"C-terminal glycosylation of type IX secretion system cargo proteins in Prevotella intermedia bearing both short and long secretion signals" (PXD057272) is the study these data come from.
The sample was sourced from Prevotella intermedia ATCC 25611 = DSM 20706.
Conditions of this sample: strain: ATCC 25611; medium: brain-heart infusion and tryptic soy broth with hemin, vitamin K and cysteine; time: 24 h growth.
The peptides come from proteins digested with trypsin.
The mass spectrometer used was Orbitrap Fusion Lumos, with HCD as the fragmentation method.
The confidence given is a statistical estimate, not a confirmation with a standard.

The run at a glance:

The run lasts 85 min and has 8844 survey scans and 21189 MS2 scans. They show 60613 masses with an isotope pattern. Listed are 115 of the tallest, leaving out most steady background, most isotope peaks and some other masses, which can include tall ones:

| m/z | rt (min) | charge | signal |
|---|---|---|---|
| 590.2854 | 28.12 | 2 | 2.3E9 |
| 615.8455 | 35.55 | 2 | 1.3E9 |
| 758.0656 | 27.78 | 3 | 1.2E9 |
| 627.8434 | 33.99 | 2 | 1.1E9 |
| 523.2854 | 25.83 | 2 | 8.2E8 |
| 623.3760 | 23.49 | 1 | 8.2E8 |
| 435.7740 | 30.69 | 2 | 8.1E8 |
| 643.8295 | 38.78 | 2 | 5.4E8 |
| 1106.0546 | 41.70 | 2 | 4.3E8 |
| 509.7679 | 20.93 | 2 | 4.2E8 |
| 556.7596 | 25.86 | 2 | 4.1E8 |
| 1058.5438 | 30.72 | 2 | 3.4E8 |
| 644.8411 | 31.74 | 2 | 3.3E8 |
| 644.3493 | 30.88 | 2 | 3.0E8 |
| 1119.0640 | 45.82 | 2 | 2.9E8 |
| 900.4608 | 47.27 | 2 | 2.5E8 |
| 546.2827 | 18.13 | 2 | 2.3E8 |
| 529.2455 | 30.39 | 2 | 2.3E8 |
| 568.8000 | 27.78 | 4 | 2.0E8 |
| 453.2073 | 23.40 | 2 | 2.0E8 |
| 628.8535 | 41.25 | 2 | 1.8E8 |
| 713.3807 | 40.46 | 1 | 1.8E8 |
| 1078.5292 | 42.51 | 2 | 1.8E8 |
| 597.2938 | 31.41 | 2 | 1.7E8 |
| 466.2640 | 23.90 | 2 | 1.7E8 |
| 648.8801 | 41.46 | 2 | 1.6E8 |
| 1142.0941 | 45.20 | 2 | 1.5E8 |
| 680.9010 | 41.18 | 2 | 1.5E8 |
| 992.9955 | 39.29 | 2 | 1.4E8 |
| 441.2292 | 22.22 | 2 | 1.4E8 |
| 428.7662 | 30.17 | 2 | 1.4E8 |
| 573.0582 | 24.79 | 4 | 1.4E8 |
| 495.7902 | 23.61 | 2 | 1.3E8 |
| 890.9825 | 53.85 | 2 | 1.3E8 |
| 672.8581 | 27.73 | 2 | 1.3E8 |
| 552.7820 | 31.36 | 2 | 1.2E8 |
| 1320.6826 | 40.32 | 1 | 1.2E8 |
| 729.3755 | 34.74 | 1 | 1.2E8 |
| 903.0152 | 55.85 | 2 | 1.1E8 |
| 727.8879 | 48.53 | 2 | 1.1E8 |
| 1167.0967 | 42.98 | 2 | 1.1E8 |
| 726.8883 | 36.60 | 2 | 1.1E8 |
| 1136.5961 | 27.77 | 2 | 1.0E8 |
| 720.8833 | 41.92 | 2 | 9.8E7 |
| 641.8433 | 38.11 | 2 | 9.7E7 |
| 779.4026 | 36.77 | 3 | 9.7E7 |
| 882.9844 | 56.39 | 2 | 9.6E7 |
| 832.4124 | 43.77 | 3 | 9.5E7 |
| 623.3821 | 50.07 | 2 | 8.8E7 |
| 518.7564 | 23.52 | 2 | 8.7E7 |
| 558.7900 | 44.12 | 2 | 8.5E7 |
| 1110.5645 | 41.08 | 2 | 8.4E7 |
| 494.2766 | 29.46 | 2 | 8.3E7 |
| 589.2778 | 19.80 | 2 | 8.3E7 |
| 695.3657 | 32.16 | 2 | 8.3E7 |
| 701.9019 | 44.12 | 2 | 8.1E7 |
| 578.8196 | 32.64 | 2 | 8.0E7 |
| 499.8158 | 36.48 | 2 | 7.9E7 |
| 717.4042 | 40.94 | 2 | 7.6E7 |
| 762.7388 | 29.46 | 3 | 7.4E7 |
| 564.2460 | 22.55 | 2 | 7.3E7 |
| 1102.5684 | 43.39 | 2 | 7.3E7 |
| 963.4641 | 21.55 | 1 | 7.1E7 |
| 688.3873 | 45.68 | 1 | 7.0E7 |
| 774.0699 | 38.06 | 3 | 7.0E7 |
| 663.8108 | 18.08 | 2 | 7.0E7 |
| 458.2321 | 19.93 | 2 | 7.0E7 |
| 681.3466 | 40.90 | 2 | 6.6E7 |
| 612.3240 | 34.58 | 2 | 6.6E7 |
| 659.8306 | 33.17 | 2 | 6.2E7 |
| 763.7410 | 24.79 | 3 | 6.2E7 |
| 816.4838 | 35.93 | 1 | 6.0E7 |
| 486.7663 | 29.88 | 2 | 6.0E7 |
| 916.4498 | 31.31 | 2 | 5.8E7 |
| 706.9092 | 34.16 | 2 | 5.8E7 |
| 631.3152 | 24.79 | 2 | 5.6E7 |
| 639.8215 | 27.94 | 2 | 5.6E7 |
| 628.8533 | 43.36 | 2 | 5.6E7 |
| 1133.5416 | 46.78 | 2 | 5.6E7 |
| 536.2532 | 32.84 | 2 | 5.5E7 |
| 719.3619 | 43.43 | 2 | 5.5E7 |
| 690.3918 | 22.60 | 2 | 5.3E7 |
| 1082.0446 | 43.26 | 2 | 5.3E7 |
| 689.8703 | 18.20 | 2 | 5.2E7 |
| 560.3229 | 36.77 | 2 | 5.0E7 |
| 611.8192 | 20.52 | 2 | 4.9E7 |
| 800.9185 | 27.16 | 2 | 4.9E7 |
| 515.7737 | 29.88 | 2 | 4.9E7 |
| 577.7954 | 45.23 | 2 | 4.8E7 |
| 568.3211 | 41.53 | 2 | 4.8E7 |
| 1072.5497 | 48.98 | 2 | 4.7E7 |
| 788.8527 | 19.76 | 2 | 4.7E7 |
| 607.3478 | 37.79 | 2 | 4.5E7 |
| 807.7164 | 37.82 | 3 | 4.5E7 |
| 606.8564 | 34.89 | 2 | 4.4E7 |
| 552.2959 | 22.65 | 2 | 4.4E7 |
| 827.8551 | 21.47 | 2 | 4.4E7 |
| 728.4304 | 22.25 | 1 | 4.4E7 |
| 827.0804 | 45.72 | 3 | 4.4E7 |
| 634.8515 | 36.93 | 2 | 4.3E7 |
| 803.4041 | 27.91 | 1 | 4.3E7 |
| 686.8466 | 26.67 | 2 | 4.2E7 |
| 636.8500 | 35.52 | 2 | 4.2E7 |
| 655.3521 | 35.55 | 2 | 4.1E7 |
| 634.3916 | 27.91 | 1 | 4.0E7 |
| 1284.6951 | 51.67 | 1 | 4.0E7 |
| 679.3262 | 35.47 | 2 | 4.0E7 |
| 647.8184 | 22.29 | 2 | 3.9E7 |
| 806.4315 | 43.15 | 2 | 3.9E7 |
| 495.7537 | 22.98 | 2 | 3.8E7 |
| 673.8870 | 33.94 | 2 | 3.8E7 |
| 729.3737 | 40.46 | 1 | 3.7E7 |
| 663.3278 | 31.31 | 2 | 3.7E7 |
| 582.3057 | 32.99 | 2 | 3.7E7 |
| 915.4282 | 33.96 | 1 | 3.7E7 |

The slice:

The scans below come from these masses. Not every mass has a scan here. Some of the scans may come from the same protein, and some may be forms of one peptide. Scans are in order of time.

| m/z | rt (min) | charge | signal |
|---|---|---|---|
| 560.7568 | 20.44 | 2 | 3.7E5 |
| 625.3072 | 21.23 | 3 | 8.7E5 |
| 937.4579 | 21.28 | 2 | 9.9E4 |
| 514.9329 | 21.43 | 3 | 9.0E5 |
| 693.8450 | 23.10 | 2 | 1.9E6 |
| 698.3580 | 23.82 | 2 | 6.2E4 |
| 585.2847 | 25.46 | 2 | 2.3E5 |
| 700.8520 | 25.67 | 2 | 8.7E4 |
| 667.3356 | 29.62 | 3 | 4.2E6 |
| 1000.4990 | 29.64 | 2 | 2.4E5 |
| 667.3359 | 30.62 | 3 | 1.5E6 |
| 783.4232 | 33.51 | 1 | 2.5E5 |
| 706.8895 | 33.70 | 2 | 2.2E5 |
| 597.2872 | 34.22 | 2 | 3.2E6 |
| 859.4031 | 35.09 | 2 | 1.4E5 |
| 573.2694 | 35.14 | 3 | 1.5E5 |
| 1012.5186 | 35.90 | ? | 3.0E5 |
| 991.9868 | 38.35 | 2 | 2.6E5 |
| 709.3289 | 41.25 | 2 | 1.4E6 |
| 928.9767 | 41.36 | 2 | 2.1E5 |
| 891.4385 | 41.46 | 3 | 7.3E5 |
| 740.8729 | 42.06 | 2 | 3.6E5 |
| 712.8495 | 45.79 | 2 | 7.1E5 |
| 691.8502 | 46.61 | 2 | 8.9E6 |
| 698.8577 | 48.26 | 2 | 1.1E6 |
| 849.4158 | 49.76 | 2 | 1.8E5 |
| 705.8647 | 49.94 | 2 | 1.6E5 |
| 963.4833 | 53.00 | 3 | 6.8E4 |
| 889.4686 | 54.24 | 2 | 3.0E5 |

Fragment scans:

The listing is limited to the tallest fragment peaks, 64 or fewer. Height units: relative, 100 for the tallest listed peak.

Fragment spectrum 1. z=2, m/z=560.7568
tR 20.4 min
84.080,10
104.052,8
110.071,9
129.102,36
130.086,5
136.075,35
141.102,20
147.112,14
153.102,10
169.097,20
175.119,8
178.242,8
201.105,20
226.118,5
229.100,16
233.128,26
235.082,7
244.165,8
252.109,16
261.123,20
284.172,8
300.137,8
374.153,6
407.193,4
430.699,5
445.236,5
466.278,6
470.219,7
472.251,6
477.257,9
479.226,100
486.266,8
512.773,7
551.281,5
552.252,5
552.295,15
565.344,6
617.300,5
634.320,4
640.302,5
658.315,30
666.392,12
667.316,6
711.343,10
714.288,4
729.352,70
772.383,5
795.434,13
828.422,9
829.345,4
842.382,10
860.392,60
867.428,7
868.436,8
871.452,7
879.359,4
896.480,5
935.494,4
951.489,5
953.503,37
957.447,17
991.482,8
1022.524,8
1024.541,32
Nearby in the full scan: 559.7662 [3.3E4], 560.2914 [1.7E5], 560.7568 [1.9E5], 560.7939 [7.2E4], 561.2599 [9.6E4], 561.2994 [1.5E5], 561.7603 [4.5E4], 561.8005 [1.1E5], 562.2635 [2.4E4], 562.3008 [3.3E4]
Best match: YPMAGETSHK (0.99)
Assignments:
479.226	y9++
729.352	y7
860.392	y8
129.102	y1-H2O
136.075	Imm-Y
658.315	y6
233.128	a2
201.105	internal-PM-CO
261.123	b2
957.447	y9
229.100	internal-PM
147.112	y1
711.343	y7-H2O
84.080	Imm-K-NH3
842.382	y8-H2O
110.071	Imm-H
284.172	y2
300.137	internal-PMA
104.052	Imm-M
470.219	y9-H2O++
472.251	y4
374.153	b3-H2O
130.086	y1-NH3
640.302	y6-H2O
430.699	y8++

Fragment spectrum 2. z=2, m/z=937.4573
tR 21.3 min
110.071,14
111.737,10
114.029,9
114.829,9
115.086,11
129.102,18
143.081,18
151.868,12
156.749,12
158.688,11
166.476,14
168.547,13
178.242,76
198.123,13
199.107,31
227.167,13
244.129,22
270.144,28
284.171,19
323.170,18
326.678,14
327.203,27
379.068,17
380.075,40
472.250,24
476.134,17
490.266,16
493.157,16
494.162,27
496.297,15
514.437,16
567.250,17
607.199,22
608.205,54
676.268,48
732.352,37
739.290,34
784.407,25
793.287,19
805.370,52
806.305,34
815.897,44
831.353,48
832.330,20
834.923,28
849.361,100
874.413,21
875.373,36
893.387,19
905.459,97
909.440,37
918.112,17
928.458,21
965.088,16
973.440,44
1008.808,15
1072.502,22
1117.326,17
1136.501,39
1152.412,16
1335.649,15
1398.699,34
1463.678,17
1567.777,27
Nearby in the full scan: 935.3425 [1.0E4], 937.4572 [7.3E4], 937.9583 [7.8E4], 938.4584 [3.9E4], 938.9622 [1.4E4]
Best match: AATPAPTKYPM[+15.9949]AGETSHK (0.90)
Assignments:
905.459	p-CH4SO++
815.897	y15++
973.440	y9
1136.501	y10
909.440	y9-CH4SO
1398.699	y13-CH4SO
472.250	y4
1072.502	y10-CH4SO
244.129	b3
928.458	p-H2O++
284.171	y2
143.081	b2
323.170	b4-H2O
129.102	y1-H2O
110.071	Imm-H
115.086	a2

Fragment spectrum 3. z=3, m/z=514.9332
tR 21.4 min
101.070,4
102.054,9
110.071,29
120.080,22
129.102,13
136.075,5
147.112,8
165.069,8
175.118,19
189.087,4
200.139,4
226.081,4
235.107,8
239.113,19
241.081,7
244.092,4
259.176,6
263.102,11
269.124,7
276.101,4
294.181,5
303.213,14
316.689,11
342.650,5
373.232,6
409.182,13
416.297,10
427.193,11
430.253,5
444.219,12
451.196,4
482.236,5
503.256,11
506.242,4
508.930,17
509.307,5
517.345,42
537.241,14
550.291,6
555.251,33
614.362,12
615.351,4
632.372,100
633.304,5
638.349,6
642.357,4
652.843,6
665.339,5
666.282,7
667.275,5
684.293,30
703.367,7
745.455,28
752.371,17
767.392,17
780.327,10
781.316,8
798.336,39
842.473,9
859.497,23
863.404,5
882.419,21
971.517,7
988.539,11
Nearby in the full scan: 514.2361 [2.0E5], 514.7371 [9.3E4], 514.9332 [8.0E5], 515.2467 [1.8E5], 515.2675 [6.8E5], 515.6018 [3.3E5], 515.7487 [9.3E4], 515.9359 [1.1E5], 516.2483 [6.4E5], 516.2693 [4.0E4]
Best match: HTSTQENIDTLKR (0.99)
Assignments:
632.372	y5
517.345	y4
798.336	b7
555.251	b5
684.293	b6
110.071	Imm-H
745.455	y6
859.497	y7
175.118	y1
239.113	b2
508.930	p-H2O+++
303.213	y2
537.241	b5-H2O
409.182	b4-H2O
614.362	y5-H2O
427.193	b4
988.539	y8
316.689	y5++
780.327	b7-H2O
416.297	y3
842.473	y7-NH3
102.054	Imm-E
781.316	b7-NH3
666.282	b6-H2O
269.124	b5-H2O++
971.517	y8-NH3
703.367	y12++
373.232	y6++
652.843	y11++
259.176	y4++
550.291	y9-NH3++
342.650	b6++
430.253	y7++
615.351	y5-NH3
244.092	internal-EN
200.139	y3-NH3++
101.070	Imm-Q
189.087	internal-TS
226.081	internal-EN-H2O

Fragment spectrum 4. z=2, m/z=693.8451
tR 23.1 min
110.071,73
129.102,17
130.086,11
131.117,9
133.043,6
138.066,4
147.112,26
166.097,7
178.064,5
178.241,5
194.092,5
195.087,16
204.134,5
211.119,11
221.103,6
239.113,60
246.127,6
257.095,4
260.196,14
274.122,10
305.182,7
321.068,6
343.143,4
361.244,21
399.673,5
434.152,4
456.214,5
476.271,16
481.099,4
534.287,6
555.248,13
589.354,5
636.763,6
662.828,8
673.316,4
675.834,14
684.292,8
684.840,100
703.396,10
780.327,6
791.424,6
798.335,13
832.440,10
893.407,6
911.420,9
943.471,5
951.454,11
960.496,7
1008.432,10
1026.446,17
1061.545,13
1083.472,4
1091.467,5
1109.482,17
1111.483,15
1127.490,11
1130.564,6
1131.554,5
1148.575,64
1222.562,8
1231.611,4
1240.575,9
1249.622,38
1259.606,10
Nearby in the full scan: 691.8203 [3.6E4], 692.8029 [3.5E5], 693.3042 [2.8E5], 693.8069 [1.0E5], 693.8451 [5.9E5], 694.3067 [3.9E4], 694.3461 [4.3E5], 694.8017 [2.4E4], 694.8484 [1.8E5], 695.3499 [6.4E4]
Against scan 3, this peptide measures about 156.10 Da lighter. The peaks in common include that scan's b2, b5, b6 and b7. Moved by the same mass: scan 3's y2 to 147.112 (y1 here), y3 to 260.196 (y2 here), y4 to 361.244 (y3 here), y5 to 476.271 (y4 here), y6 to 589.354 (y5 here).
Best match: HTSTQENIDTLK (0.99)
Assignments:
684.840	p-H2O++
110.071	Imm-H
1148.575	y10
239.113	b2
1249.622	y11
147.112	y1
361.244	y3
1026.446	b9
1109.482	b10-H2O
129.102	y1-H2O
476.271	y4
260.196	y2
1061.545	y9
798.335	b7
555.248	b5
130.086	y1-NH3
211.119	a2
1127.490	b10
1008.432	b9-H2O
832.440	y7
703.396	y6
911.420	b8
1240.575	b11
1222.562	b11-H2O
684.292	b6
960.496	y8
1130.564	y10-H2O
893.407	b8-H2O
780.327	b7-H2O
221.103	b2-H2O
456.214	b8++
399.673	b7++
943.471	y8-NH3
589.354	y5
1131.554	y10-NH3
1231.611	y11-H2O

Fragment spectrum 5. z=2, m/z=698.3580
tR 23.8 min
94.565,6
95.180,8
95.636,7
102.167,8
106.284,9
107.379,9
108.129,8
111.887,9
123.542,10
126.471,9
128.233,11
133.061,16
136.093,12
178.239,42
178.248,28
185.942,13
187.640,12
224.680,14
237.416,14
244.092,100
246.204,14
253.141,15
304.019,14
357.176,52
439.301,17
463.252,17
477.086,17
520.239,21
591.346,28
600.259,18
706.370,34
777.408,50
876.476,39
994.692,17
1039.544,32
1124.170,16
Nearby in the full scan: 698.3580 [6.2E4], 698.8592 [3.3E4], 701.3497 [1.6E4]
Best match: DQLYVADKGGTTK (0.99)
Assignments:
244.092	b2
357.176	b3
777.408	y8
876.476	y9
706.370	y7
1039.544	y10
591.346	y6
520.239	b4
463.252	y5

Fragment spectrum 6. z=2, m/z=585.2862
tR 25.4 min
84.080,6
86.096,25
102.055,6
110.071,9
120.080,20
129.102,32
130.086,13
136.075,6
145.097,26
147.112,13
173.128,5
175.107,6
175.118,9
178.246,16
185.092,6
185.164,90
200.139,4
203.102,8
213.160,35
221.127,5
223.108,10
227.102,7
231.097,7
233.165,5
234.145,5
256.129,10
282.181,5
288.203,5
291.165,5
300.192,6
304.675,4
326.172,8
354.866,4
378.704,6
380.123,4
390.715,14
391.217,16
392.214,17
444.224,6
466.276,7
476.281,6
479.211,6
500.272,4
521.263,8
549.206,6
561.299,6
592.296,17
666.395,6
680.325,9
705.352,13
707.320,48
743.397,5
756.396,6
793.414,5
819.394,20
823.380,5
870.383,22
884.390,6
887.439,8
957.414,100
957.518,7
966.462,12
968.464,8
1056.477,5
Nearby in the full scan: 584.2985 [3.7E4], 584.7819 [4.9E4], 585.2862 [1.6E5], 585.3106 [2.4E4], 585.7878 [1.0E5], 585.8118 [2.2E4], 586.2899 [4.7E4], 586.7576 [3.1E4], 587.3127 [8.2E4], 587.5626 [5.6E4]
Best match: LVSYN[+0.9840]AETGSK (0.99)
Assignments:
957.414	y9
185.164	a2
707.320	y7
213.160	b2
129.102	y1-H2O
86.096	Imm-L/I
870.383	y8
392.214	y4
592.296	y6
130.086	y1-NH3
147.112	y1
203.102	internal-ET-CO
231.097	internal-ET
300.192	b3
84.080	Imm-K-NH3
136.075	Imm-Y
102.055	Imm-E
479.211	y9++
291.165	y3
282.181	b3-H2O
234.145	y2
1056.477	y10

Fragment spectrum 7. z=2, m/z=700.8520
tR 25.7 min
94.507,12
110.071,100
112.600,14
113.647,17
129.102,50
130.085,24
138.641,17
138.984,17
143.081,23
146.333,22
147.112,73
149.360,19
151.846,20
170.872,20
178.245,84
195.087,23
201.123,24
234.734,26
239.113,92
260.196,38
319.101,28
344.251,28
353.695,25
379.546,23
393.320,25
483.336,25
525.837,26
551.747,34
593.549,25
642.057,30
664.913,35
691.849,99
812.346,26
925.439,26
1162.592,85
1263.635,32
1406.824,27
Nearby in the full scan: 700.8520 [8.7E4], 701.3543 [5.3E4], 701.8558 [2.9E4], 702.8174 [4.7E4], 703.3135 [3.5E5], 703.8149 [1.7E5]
Relative to scan 4, this peptide measures about 14.01 Da heavier. The peaks in common include that scan's b2, y1 and y2. Shifted by that mass: scan 4's b7 to 812.346, b8 to 925.439, y10 to 1162.592, y11 to 1263.635.
Best match: HTSTQE[+14.0157]NIDTLK (0.80) or other (0.20)
Assignments:
110.071	Imm-H
691.849	p-H2O++
239.113	b2
1162.592	y10
147.112	y1
129.102	y1-H2O
260.196	y2
1263.635	y11
925.439	b8
812.346	b7
130.085	y1-NH3

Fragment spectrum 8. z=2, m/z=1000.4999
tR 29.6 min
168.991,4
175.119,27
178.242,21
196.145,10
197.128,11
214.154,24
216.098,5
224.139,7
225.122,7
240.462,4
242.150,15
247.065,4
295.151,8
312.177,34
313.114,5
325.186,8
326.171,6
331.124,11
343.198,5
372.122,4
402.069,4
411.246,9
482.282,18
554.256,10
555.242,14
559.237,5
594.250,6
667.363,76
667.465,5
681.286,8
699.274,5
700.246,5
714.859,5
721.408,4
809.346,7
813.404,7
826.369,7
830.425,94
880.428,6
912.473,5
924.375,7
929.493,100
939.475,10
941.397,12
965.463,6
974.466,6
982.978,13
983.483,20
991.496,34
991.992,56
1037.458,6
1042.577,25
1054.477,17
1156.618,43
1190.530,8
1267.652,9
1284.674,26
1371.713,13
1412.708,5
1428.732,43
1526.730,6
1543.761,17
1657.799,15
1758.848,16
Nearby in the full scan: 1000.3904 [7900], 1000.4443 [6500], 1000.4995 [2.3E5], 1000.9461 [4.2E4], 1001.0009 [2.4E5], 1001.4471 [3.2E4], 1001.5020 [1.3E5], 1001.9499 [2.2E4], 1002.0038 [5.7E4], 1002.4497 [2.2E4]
Best match: QLTNDGSQNIVYGQAVHR (0.99)
Assignments:
929.493	y8
830.425	y7
667.363	y6
991.992	p-NH3++
1428.732	y13
1156.618	y10
312.177	y2
991.496	p-H2O++
175.119	y1
1284.674	y11
1042.577	y9
214.154	a2
482.282	y4
1054.477	b10-NH3
1543.761	y14
1758.848	y16
1657.799	y15
242.150	b2
555.242	b5-NH3
1371.713	y12
941.397	b9-NH3
331.124	internal-TND
554.256	b5-H2O
1267.652	y11-NH3
411.246	y3
295.151	y2-NH3
325.186	b3-H2O
224.139	b2-H2O
813.404	y7-NH3
826.369	b8-H2O
225.122	b2-NH3
1526.730	y14-NH3
326.171	b3-NH3
216.098	internal-TN
343.198	b3
912.473	y8-NH3
313.114	internal-TND-H2O

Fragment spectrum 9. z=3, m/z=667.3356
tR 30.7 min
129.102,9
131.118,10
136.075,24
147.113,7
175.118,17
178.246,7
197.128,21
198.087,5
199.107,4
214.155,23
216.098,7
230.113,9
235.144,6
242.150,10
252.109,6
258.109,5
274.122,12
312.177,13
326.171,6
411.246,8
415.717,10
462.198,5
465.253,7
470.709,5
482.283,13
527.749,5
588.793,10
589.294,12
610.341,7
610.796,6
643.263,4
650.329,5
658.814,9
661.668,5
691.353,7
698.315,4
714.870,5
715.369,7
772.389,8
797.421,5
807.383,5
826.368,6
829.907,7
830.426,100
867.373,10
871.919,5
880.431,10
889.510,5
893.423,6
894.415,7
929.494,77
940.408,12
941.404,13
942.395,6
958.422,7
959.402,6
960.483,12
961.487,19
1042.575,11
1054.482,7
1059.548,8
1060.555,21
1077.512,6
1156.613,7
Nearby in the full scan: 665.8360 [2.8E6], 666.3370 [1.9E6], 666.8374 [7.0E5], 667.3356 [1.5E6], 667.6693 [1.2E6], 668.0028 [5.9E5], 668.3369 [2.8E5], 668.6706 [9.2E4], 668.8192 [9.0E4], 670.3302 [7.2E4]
Same neutral mass as scan 8, in a different charge state. Recurring here: that scan's y1, y2, y3, y4, y7, y8, y9 and y10.
Best match: QLTNDGSQNIVYGQAVHR (0.99)
Assignments:
830.426	y7
929.494	y8
136.075	Imm-Y
214.155	a2
175.118	y1
941.404	b9-NH3
482.283	y4
312.177	y2
940.408	b9-H2O
1042.575	y9
415.717	y7++
242.150	b2
772.389	y14++
411.246	y3
715.369	y13++ 13C
1054.482	b10-NH3
958.422	b9
610.341	y5
1156.613	y10
216.098	internal-TN
465.253	y8++
826.368	b8-H2O
326.171	b3-NH3
714.870	y13++
198.087	internal-TN-H2O
698.315	b7-H2O

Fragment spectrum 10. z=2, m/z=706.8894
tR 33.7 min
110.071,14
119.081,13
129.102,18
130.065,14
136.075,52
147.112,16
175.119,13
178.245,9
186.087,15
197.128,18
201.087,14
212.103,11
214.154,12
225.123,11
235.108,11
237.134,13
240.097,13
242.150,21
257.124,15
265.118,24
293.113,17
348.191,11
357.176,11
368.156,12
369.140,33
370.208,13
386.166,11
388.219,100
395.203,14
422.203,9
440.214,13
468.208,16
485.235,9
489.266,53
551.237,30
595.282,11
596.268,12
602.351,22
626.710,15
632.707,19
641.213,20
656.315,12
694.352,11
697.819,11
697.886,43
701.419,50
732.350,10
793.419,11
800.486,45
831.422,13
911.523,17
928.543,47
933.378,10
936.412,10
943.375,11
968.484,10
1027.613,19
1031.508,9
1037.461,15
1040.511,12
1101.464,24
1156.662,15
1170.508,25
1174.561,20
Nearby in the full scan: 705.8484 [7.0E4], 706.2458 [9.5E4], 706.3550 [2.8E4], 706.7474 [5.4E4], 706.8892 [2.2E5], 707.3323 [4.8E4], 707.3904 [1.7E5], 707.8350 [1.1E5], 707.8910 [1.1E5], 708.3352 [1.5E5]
Best match: QGAEVQVVITPSGK (0.99)
Assignments:
388.219	y4
489.266	y5
701.419	y7
928.543	y9
800.486	y8
697.886	p-H2O++
369.140	b4-NH3
602.351	y6
1027.613	y10
129.102	y1-H2O
911.523	y9-NH3
468.208	b5-NH3
147.112	y1
186.087	b2
257.124	b3
1156.662	y11
201.087	internal-AE
240.097	b3-NH3
370.208	y4-H2O
368.156	b4-H2O
596.268	b6-NH3
595.282	b6-H2O
793.419	b8-H2O
357.176	internal-EVQ
386.166	b4
694.352	b7-H2O
485.235	b5

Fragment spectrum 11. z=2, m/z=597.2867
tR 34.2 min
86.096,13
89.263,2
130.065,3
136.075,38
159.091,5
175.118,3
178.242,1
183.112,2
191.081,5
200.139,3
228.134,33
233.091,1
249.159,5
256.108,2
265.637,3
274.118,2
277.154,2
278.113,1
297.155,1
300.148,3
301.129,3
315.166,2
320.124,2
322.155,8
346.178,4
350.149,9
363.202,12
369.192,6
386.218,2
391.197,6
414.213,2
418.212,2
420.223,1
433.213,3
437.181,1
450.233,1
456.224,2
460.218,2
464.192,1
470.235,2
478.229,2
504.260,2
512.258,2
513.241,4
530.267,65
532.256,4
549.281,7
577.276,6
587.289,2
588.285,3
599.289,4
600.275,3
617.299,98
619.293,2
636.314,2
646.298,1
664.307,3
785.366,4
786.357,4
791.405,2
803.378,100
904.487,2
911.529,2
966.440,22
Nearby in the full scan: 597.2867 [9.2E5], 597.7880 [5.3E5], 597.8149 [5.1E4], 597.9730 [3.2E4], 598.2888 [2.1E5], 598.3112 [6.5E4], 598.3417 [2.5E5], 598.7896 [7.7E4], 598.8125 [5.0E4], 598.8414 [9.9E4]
Best match: GGLYWSPSGNR (0.99)
Assignments:
803.378	y7
617.299	y6
530.267	y5
136.075	Imm-Y
228.134	b3
966.440	y8
86.096	Imm-L/I
363.202	a4
350.149	internal-YW
322.155	internal-YW-CO
549.281	a5
577.276	b5
391.197	b4
159.091	Imm-W
249.159	internal-LY-CO
513.241	y5-NH3
785.366	y7-H2O
786.357	y7-NH3
599.289	y6-H2O
433.213	y4
300.148	y6-H2O++
175.118	y1
200.139	a3
600.275	y6-NH3
265.637	y5++
664.307	b6
588.285	p-H2O++
274.118	internal-WS
256.108	internal-WS-H2O
636.314	a6
512.258	y5-H2O
277.154	internal-LY
437.181	internal-YWS
646.298	b6-H2O

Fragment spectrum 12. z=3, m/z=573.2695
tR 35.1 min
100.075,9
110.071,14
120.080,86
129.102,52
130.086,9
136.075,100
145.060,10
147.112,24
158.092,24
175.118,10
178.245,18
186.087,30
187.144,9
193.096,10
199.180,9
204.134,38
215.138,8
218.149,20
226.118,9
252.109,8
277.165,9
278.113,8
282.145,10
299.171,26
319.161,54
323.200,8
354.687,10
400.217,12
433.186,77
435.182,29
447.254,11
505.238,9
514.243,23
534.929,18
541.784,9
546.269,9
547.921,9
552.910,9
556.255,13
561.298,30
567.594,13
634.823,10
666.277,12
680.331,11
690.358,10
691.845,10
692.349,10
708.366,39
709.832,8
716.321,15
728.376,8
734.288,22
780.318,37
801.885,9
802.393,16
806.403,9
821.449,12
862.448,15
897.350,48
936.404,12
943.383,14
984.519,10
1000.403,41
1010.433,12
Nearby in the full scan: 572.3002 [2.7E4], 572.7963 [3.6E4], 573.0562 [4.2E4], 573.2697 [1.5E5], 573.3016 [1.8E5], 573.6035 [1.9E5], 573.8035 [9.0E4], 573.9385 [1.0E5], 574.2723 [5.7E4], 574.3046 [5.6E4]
Best match: DGYNHFYLFNKDGK (0.99)
Assignments:
136.075	Imm-Y
120.080	Imm-F
319.161	y3
129.102	y1-H2O
897.350	b7
708.366	y6
204.134	y2
561.298	y5
147.112	y1
734.288	b6
534.929	y13+++
802.393	y13++ 13C
110.071	Imm-H
567.594	p-NH3+++
1010.433	b8
821.449	y7
447.254	y4
145.060	a2
984.519	y8
634.823	y10++
692.349	y11++ 13C
690.358	y6-H2O
354.687	y6++
691.845	y11++
130.086	y1-NH3
505.238	internal-FNKD
801.885	y13++
252.109	internal-NH
278.113	internal-YN

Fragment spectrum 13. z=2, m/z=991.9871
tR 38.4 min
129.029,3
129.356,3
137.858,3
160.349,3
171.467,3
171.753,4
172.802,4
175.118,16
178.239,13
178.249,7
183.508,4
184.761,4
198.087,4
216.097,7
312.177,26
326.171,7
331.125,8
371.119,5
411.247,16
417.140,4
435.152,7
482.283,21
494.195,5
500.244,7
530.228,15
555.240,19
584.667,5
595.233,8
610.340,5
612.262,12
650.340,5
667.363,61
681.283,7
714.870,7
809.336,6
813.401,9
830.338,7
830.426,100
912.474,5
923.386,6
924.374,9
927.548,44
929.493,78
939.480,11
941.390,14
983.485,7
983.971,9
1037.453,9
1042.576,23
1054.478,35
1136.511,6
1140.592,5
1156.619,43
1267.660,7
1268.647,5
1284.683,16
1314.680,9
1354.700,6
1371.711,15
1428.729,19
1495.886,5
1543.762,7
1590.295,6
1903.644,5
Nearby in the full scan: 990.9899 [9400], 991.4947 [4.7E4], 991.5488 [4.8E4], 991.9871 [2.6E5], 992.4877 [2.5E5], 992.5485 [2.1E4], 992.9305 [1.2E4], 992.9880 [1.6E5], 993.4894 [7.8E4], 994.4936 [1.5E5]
Relative to scan 9, the neutral mass is about 17.03 Da lighter. Shared peaks include that scan's y3, y4, y5, y7, y8, y9, y10 and y13++. Moved by the same mass: scan 9's b9 to 941.390.
Best match: [-17.0265]-QLTNDGSQNIVYGQAVHR (0.99)
Assignments:
830.426	y7
929.493	y8
667.363	y6
1156.619	y10
1054.478	b10
312.177	y2
1042.576	y9
482.283	y4
555.240	b5
1428.729	y13
1284.683	y11
175.118	y1
411.247	y3
1371.711	y12
941.390	b9
612.262	b6
1037.453	b10-NH3
813.401	y7-NH3
924.374	b9-NH3
331.125	internal-TND
595.233	b6-NH3
326.171	b3
216.097	internal-TN
1543.762	y14
681.283	b7-H2O
1267.660	y11-NH3
714.870	y13++
1136.511	b11-NH3
923.386	b9-H2O
809.336	b8-H2O
912.474	y8-NH3
610.340	y5
650.340	y6-NH3
198.087	internal-TN-H2O

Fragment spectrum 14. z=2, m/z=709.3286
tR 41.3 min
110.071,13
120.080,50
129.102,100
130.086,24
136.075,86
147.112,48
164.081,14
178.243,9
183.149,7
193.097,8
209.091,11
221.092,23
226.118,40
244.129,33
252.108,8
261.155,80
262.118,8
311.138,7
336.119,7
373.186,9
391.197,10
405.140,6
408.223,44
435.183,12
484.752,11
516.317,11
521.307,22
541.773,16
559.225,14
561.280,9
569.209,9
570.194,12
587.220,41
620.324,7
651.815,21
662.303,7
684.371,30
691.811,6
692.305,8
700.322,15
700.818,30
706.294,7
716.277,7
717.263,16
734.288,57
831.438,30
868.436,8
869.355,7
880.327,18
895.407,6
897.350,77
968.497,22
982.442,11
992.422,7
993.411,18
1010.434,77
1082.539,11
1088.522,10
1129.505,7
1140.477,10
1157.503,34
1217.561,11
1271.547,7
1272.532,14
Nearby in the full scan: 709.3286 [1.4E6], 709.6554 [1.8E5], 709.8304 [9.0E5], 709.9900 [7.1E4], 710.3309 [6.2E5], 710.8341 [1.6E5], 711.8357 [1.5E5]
Relative to scan 12, the neutral mass is about 300.14 Da lighter. Shared peaks include scan 12's b6, b7, b8 and y1. Shifted by that mass, divided by the ion's charge: that scan's y5 to 261.155 (y2 here), y6 to 408.223 (y3 here), y7 to 521.307 (y4 here), y8 to 684.371 (y5 here), y10++ to 484.752 (y7++ here).
Best match: DGYNHFYLFNK (0.99)
Assignments:
129.102	y1-H2O
136.075	Imm-Y
261.155	y2
1010.434	b8
897.350	b7
734.288	b6
120.080	Imm-F
147.112	y1
408.223	y3
587.220	b5
1157.503	b9
244.129	y2-NH3
700.818	p-NH3++
684.371	y5
831.438	y6
130.086	y1-NH3
221.092	internal-GY
968.497	y7
521.307	y4
651.815	y10++
880.327	b7-NH3
993.411	b8-NH3
717.263	b6-NH3
541.773	y8++
700.322	p-H2O++
559.225	a5
110.071	Imm-H
570.194	b5-NH3
982.442	a8
1082.539	y8
484.752	y7++
391.197	y3-NH3
1140.477	b9-NH3
569.209	b5-H2O
561.280	internal-HFYL
252.108	internal-NH
262.118	internal-FN
193.097	internal-GY-CO
706.294	a6
716.277	b6-H2O
1271.547	b10
336.119	b3
992.422	b8-H2O
1129.505	a9
869.355	a7
311.138	internal-FY

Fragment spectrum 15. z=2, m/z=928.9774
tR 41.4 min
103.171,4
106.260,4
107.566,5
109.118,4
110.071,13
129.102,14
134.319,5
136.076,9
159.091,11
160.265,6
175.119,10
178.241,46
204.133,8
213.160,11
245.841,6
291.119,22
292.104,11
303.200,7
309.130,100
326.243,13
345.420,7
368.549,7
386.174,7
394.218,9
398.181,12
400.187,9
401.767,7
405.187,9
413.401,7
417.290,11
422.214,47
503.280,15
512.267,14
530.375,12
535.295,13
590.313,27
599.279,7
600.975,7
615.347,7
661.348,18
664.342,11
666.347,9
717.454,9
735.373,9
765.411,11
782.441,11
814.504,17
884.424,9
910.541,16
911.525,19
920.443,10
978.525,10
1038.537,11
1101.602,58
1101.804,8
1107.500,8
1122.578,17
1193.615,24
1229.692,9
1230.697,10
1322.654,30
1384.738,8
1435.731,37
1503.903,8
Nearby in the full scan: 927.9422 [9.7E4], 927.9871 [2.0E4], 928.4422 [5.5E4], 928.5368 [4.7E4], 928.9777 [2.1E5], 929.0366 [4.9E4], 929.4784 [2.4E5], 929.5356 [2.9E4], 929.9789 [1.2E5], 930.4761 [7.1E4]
Best match: GNHIIEAGSGFLASGLEGK (0.99)
Assignments:
309.130	b3
422.214	b4
1435.731	y15
1322.654	y14
590.313	y6
1193.615	y13
291.119	b3-H2O
661.348	y7
1122.578	y12
503.280	y5
129.102	y1-H2O
110.071	Imm-H
535.295	b5
664.342	b6
292.104	b3-NH3
978.525	y10
394.218	a4
735.373	b7
405.187	b4-NH3
204.133	y2

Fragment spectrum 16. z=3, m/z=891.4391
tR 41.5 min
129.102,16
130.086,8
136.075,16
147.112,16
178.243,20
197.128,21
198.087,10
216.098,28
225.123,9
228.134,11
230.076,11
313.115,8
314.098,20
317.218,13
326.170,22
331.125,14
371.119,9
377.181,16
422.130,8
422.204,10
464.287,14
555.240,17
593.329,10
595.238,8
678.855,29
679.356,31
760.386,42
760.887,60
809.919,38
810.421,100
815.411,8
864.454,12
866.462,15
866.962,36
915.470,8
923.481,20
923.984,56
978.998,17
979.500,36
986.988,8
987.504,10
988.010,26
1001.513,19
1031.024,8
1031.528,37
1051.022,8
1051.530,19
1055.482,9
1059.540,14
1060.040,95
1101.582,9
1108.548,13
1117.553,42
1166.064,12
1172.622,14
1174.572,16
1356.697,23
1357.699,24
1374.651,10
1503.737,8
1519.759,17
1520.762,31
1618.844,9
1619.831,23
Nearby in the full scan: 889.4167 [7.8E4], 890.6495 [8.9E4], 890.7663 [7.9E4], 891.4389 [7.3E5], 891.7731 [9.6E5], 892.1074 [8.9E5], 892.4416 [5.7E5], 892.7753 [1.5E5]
Relative to scan 13, this peptide measures about 689.34 Da heavier. The peaks in common include scan 13's b3 and b5. Moved by the same mass: that scan's y1 to 864.454 (y7 here), y2 to 1001.513 (y8 here), y6 to 1356.697 (y12 here), y7 to 1519.759 (y13 here), y8 to 1618.844 (y14 here).
Best match: [-17.0265]-QLTNDGSQNIVYGQAVHRDEFGIK (0.99)
Assignments:
760.887	y13++ 13C
760.386	y13++
809.919	y14++
979.500	y17-NH3++ 13C
679.356	y12++ 13C
678.855	y12++
1357.699	y12 13C
1356.697	y12
326.170	b3
197.128	a2
923.481	y16++
1051.530	y19-NH3++ 13C
1001.513	y8
1519.759	y13
555.240	b5
978.998	y17-NH3++
129.102	y1-H2O
136.075	Imm-Y
147.112	y1
866.462	y15++
1059.540	y19++
331.125	internal-TND
464.287	y4
317.218	y3
1108.548	y20-NH3++
864.454	y7
987.504	y17++
422.204	b4-H2O
593.329	y5
225.123	b2
1618.844	y14
130.086	y1-NH3
595.238	b6-NH3
1051.022	y19-NH3++
1031.024	y18++
313.115	internal-TND-H2O

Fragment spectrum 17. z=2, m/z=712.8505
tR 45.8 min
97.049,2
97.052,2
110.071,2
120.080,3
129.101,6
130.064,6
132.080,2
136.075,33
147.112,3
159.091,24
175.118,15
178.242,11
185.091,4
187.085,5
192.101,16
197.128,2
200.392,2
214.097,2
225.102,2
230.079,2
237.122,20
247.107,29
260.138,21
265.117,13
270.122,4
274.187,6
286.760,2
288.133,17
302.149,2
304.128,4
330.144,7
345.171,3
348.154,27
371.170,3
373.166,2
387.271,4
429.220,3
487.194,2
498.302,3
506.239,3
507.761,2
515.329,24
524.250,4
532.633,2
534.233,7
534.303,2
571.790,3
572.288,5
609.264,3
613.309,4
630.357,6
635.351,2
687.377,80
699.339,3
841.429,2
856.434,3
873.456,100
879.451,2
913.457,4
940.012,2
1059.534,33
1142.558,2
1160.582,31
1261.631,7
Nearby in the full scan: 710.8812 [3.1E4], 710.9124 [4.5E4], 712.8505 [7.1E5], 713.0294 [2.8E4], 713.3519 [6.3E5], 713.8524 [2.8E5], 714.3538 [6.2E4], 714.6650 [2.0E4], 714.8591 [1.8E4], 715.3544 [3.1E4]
Best match: YTTWWGDQLVR (0.99)
Assignments:
873.456	y7
687.377	y6
136.075	Imm-Y
1059.534	y8
1160.582	y9
247.107	b2-H2O
348.154	b3-H2O
515.329	y4
159.091	Imm-W
260.138	internal-TW-CO
237.122	a2
288.133	internal-TW
175.118	y1
265.117	b2
1261.631	y10
534.233	b4-H2O
274.187	y2
630.357	y5
387.271	y3
270.122	internal-TW-H2O
856.434	y7-NH3
345.171	internal-WW-CO
571.790	y9-H2O++
498.302	y4-NH3
487.194	internal-WGDQ
373.166	internal-WW

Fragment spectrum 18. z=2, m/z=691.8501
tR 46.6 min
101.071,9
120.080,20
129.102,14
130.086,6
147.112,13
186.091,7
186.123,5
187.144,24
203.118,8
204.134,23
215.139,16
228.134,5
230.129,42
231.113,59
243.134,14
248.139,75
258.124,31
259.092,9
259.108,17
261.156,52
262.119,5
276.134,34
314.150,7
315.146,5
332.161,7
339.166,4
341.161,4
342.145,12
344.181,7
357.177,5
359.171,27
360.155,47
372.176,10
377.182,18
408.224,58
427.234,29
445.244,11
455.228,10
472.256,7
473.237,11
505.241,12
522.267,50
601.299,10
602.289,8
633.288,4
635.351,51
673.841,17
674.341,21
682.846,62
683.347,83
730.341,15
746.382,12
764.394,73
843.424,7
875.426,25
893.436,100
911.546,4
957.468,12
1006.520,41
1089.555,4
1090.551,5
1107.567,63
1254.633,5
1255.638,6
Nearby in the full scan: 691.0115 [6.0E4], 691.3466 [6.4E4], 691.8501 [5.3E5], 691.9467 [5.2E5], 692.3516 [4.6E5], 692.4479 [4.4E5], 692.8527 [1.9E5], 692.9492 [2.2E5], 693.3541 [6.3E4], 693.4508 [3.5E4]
Best match: QFTLEELNFGGK (0.99)
Assignments:
893.436	y8
683.347	p-H2O++ 13C
248.139	a2
764.394	y7
1107.567	y10
682.846	p-H2O++
408.224	y4
261.156	y3
635.351	y6
522.267	y5
360.155	b3-NH3
1006.520	y9
276.134	b2
258.124	b2-H2O
359.171	b3-H2O
875.426	y8-H2O
187.144	internal-TL-CO
204.134	y2
120.080	Imm-F
377.182	b3
259.108	b2-NH3
215.139	internal-TL
730.341	b6-H2O
129.102	y1-H2O
243.134	internal-LE
147.112	y1
505.241	y5-NH3
746.382	y7-H2O
957.468	b8-H2O
473.237	b4-NH3
601.299	b5-H2O
372.176	internal-LEE
101.071	a1
259.092	internal-EE
344.181	internal-TLE
472.256	b4-H2O
843.424	b7-H2O
1255.638	y11 13C
130.086	y1-NH3
186.123	y2-H2O
1254.633	y11
1090.551	y10-NH3
228.134	internal-LN
262.119	internal-NF
357.177	internal-ELN
339.166	internal-ELN-H2O
1089.555	y10-H2O

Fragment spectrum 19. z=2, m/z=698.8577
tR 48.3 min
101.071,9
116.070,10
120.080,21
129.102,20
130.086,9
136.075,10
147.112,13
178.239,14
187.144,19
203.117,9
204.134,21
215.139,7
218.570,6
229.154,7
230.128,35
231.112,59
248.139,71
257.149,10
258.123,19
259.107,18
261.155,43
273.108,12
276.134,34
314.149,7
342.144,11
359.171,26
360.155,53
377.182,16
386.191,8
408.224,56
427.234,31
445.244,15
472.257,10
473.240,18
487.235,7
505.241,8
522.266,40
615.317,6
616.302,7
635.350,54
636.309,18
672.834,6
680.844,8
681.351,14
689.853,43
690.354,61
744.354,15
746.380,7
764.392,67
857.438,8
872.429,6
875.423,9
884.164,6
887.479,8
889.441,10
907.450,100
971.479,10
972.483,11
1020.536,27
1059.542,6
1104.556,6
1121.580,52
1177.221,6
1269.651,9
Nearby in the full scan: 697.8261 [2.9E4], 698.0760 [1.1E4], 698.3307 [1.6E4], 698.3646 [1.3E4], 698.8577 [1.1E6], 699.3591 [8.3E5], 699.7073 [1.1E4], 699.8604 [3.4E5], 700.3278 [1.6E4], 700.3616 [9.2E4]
Relative to scan 18, this peptide measures about 14.02 Da heavier. The peaks in common include that scan's b3, y1, y2, y3, y4, y5, y6 and y7. Moved by the same mass: that scan's y8 to 907.450, y9 to 1020.536, y10 to 1121.580.
Best match: QFTLE[+14.0157]ELNFGGK (0.90)
Assignments:
907.450	y8
248.139	a2
764.392	y7
690.354	p-H2O++ 13C
408.224	y4
635.350	y6
360.155	b3-NH3
1121.580	y10
261.155	y3
689.853	p-H2O++
522.266	y5
276.134	b2
1020.536	y9
359.171	b3-H2O
120.080	Imm-F
204.134	y2
129.102	y1-H2O
187.144	internal-TL-CO
258.123	b2-H2O
473.240	b4-NH3
259.107	b2-NH3
377.182	b3
744.354	b6-H2O
147.112	y1
273.108	internal-E[+14.0157]E
972.483	b8-H2O 13C
257.149	internal-LE[+14.0157]
889.441	y8-H2O
472.257	b4-H2O
971.479	b8-H2O
101.071	a1
130.086	y1-NH3
386.191	internal-LE[+14.0157]E
857.438	b7-H2O
505.241	y5-NH3
215.139	internal-TL
229.154	internal-LE[+14.0157]-CO
746.380	y7-H2O
616.302	b5-NH3
615.317	b5-H2O
1104.556	y10-NH3

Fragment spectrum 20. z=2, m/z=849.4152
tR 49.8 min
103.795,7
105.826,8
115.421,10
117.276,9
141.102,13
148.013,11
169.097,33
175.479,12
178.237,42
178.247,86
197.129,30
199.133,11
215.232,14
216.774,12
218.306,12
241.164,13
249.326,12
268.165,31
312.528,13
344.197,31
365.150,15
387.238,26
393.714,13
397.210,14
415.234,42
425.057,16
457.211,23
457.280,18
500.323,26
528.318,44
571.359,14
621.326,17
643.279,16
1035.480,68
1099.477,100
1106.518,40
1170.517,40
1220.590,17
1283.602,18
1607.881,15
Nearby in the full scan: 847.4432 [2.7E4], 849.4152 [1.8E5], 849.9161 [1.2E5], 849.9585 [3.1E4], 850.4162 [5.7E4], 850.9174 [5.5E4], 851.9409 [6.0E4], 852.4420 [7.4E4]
Best match: APVFIAPAMDLDM[+15.9949]YK (0.90)
Assignments:
1099.477	y9
1035.480	y9-CH4SO
528.318	b5
415.234	b4
1170.517	y10
1106.518	y10-CH4SO
169.097	b2
268.165	b3
344.197	internal-PVF
500.323	a5
387.238	a4
457.211	y3
1283.602	y11
457.280	internal-PVFI
621.326	y5-CH4SO
643.279	internal-PAMDLD
141.102	a2

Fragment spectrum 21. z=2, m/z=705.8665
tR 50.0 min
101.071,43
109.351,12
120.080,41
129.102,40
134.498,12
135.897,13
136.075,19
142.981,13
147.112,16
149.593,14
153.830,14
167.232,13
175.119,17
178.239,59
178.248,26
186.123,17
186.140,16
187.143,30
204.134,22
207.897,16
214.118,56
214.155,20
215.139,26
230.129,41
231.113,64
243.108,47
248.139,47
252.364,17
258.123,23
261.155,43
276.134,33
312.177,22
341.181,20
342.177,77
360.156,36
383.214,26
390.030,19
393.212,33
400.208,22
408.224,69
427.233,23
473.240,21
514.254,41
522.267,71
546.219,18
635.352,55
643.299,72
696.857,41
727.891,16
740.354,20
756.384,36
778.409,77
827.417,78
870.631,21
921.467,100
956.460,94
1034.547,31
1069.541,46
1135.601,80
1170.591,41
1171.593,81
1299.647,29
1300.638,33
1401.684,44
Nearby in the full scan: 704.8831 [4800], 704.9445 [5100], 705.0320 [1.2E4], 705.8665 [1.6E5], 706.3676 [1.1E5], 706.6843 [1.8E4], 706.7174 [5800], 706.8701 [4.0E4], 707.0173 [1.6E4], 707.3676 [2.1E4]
Against scan 19, this peptide measures about 14.02 Da heavier. Recurring here: scan 19's b2, y1, y2, y3, y4, y5 and y6. Shifted by that mass: that scan's y7 to 778.409, y8 to 921.467, y9 to 1034.547, y10 to 1135.601.
Best match: QFTLE[+14.0157]E[+14.0157]LNFGGK (0.90)
Assignments:
921.467	y8
1135.601	y10
778.409	y7
522.267	y5
408.224	y4
635.352	y6
248.139	a2
261.155	y3
101.071	a1
120.080	Imm-F
696.857	p-H2O++
514.254	internal-E[+14.0157]E[+14.0157]LN
129.102	y1-H2O
360.156	b3-NH3
276.134	b2
1034.547	y9
258.123	b2-H2O
204.134	y2
400.208	internal-LE[+14.0157]E[+14.0157]
473.240	b4-NH3
186.123	y2-H2O
147.112	y1

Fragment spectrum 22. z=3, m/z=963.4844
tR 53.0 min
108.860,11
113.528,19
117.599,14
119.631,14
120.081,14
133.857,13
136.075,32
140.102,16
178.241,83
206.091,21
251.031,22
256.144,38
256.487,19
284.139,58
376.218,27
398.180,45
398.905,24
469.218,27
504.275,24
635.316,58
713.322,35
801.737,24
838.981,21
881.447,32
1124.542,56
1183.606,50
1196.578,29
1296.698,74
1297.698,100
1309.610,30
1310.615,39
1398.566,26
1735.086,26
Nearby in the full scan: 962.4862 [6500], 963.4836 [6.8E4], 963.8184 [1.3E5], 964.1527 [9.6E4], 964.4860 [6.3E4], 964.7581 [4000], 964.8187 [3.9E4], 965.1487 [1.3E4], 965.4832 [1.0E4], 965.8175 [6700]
Best match: YVEPSHPILFLPWNADQFVMQTQK (0.90)
Assignments:
1297.698	b11 13C
1296.698	b11
635.316	y5
1124.542	y9
1183.606	b10
398.180	internal-PWN
1310.615	y11 13C
713.322	b6
881.447	y7
136.075	Imm-Y
1309.610	y11
469.218	internal-PWNA
376.218	y3
504.275	y4
120.081	Imm-F

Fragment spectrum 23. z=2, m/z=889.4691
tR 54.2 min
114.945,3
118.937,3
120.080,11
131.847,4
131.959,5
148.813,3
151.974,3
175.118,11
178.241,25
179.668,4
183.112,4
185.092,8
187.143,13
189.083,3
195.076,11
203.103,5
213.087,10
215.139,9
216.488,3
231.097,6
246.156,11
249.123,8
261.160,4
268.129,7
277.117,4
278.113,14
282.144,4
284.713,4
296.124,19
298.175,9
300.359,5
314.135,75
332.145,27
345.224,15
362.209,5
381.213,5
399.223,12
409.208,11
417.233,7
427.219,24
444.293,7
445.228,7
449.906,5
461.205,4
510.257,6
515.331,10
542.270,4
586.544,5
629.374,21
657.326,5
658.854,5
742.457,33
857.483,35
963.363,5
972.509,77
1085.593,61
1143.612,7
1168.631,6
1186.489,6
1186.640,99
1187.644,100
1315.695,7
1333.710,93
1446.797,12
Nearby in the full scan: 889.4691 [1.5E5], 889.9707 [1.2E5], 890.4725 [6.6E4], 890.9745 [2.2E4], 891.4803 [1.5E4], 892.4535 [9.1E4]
Best match: ETTLFTLDDINAVVAR (0.99)
Assignments:
1187.644	y11 13C
1186.640	y11
1333.710	y12
972.509	y9
314.135	b3-H2O
1085.593	y10
857.483	y8
742.457	y7
332.145	b3
427.219	b4-H2O
629.374	y6
345.224	y3
187.143	internal-TL-CO
1446.797	y13
120.080	Imm-F
175.118	y1
246.156	y2
213.087	b2-H2O
515.331	y5
215.139	internal-TL
249.123	internal-FT
444.293	y4
417.233	a4
1315.695	y12-H2O
445.228	b4
1168.631	y11-H2O
231.097	b2
362.209	internal-TLF
203.103	a2
261.160	internal-LF

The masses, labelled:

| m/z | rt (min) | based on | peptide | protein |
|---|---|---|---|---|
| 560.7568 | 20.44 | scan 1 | YPMAGETSHK | S9 family peptidase (A0A2M8TJH4) |
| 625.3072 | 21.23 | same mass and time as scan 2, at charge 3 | AATPAPTKYPM[+15.9949]AGETSHK | S9 family peptidase (A0A2M8TJH4) |
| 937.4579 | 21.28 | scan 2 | AATPAPTKYPM[+15.9949]AGETSHK | S9 family peptidase (A0A2M8TJH4) |
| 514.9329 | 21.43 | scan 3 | HTSTQENIDTLKR | coaBC |
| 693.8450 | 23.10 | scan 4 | HTSTQENIDTLK | coaBC |
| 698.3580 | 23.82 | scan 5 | DQLYVADKGGTTK | S9 family peptidase (A0A2M8TJH4) |
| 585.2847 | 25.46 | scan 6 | LVSYN[+0.9840]AETGSK | a variant or close relative of S9 family peptidase (A0A2M8TJH4) |
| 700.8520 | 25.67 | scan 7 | HTSTQE[+14.0157]NIDTLK (uncertain) | coaBC, if the peptide is right |
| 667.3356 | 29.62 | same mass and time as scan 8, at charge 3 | QLTNDGSQNIVYGQAVHR | S9 family peptidase (A0A2M8TJH4) |
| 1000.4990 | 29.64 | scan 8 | QLTNDGSQNIVYGQAVHR | S9 family peptidase (A0A2M8TJH4) |
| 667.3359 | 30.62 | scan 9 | QLTNDGSQNIVYGQAVHR | S9 family peptidase (A0A2M8TJH4) |
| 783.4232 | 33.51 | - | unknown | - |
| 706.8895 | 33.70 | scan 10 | QGAEVQVVITPSGK | coaBC |
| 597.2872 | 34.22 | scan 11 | GGLYWSPSGNR | S9 family peptidase (A0A2M8TJH4) |
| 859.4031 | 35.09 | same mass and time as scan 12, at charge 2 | DGYNHFYLFNKDGK | S9 family peptidase (A0A2M8TJH4) |
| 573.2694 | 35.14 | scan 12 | DGYNHFYLFNKDGK | S9 family peptidase (A0A2M8TJH4) |
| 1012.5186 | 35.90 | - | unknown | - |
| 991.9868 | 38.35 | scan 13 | [-17.0265]-QLTNDGSQNIVYGQAVHR | S9 family peptidase (A0A2M8TJH4) |
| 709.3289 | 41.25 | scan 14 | DGYNHFYLFNK | S9 family peptidase (A0A2M8TJH4) |
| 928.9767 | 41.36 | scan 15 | GNHIIEAGSGFLASGLEGK | coaBC |
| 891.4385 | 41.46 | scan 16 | [-17.0265]-QLTNDGSQNIVYGQAVHRDEFGIK | S9 family peptidase (A0A2M8TJH4) |
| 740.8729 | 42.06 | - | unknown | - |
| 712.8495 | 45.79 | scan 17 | YTTWWGDQLVR | S9 family peptidase (A0A2M8TJH4) |
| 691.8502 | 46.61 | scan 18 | QFTLEELNFGGK | S9 family peptidase (A0A2M8TJH4) |
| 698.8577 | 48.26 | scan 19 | QFTLE[+14.0157]ELNFGGK | S9 family peptidase (A0A2M8TJH4) |
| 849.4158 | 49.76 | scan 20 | APVFIAPAMDLDM[+15.9949]YK | coaBC |
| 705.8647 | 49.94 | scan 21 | QFTLE[+14.0157]E[+14.0157]LNFGGK | S9 family peptidase (A0A2M8TJH4) |
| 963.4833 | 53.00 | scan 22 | YVEPSHPILFLPWNADQFVMQTQK | S9 family peptidase (A0A2M8TJH4) |
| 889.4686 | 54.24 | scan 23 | ETTLFTLDDINAVVAR | S9 family peptidase (A0A2M8TJH4) |

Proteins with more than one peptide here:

- Scans 1, 2, 5, 6, 8, 9, 11, 12, 13, 14, 16, 17, 18, 19, 21, 22 and 23: 13 peptides of S9 family peptidase (CTM59_08035, A0A2M8TJH4) or of its close relatives.
- Scans 3, 4, 10, 15 and 20: 5 peptides of Coenzyme A biosynthesis bifunctional protein CoaBC (coaBC, A0A0T7APU2). These scans cover residues 30-43, 115-142 and 144-162 of its 400 residues. Scan 7 may belong here too.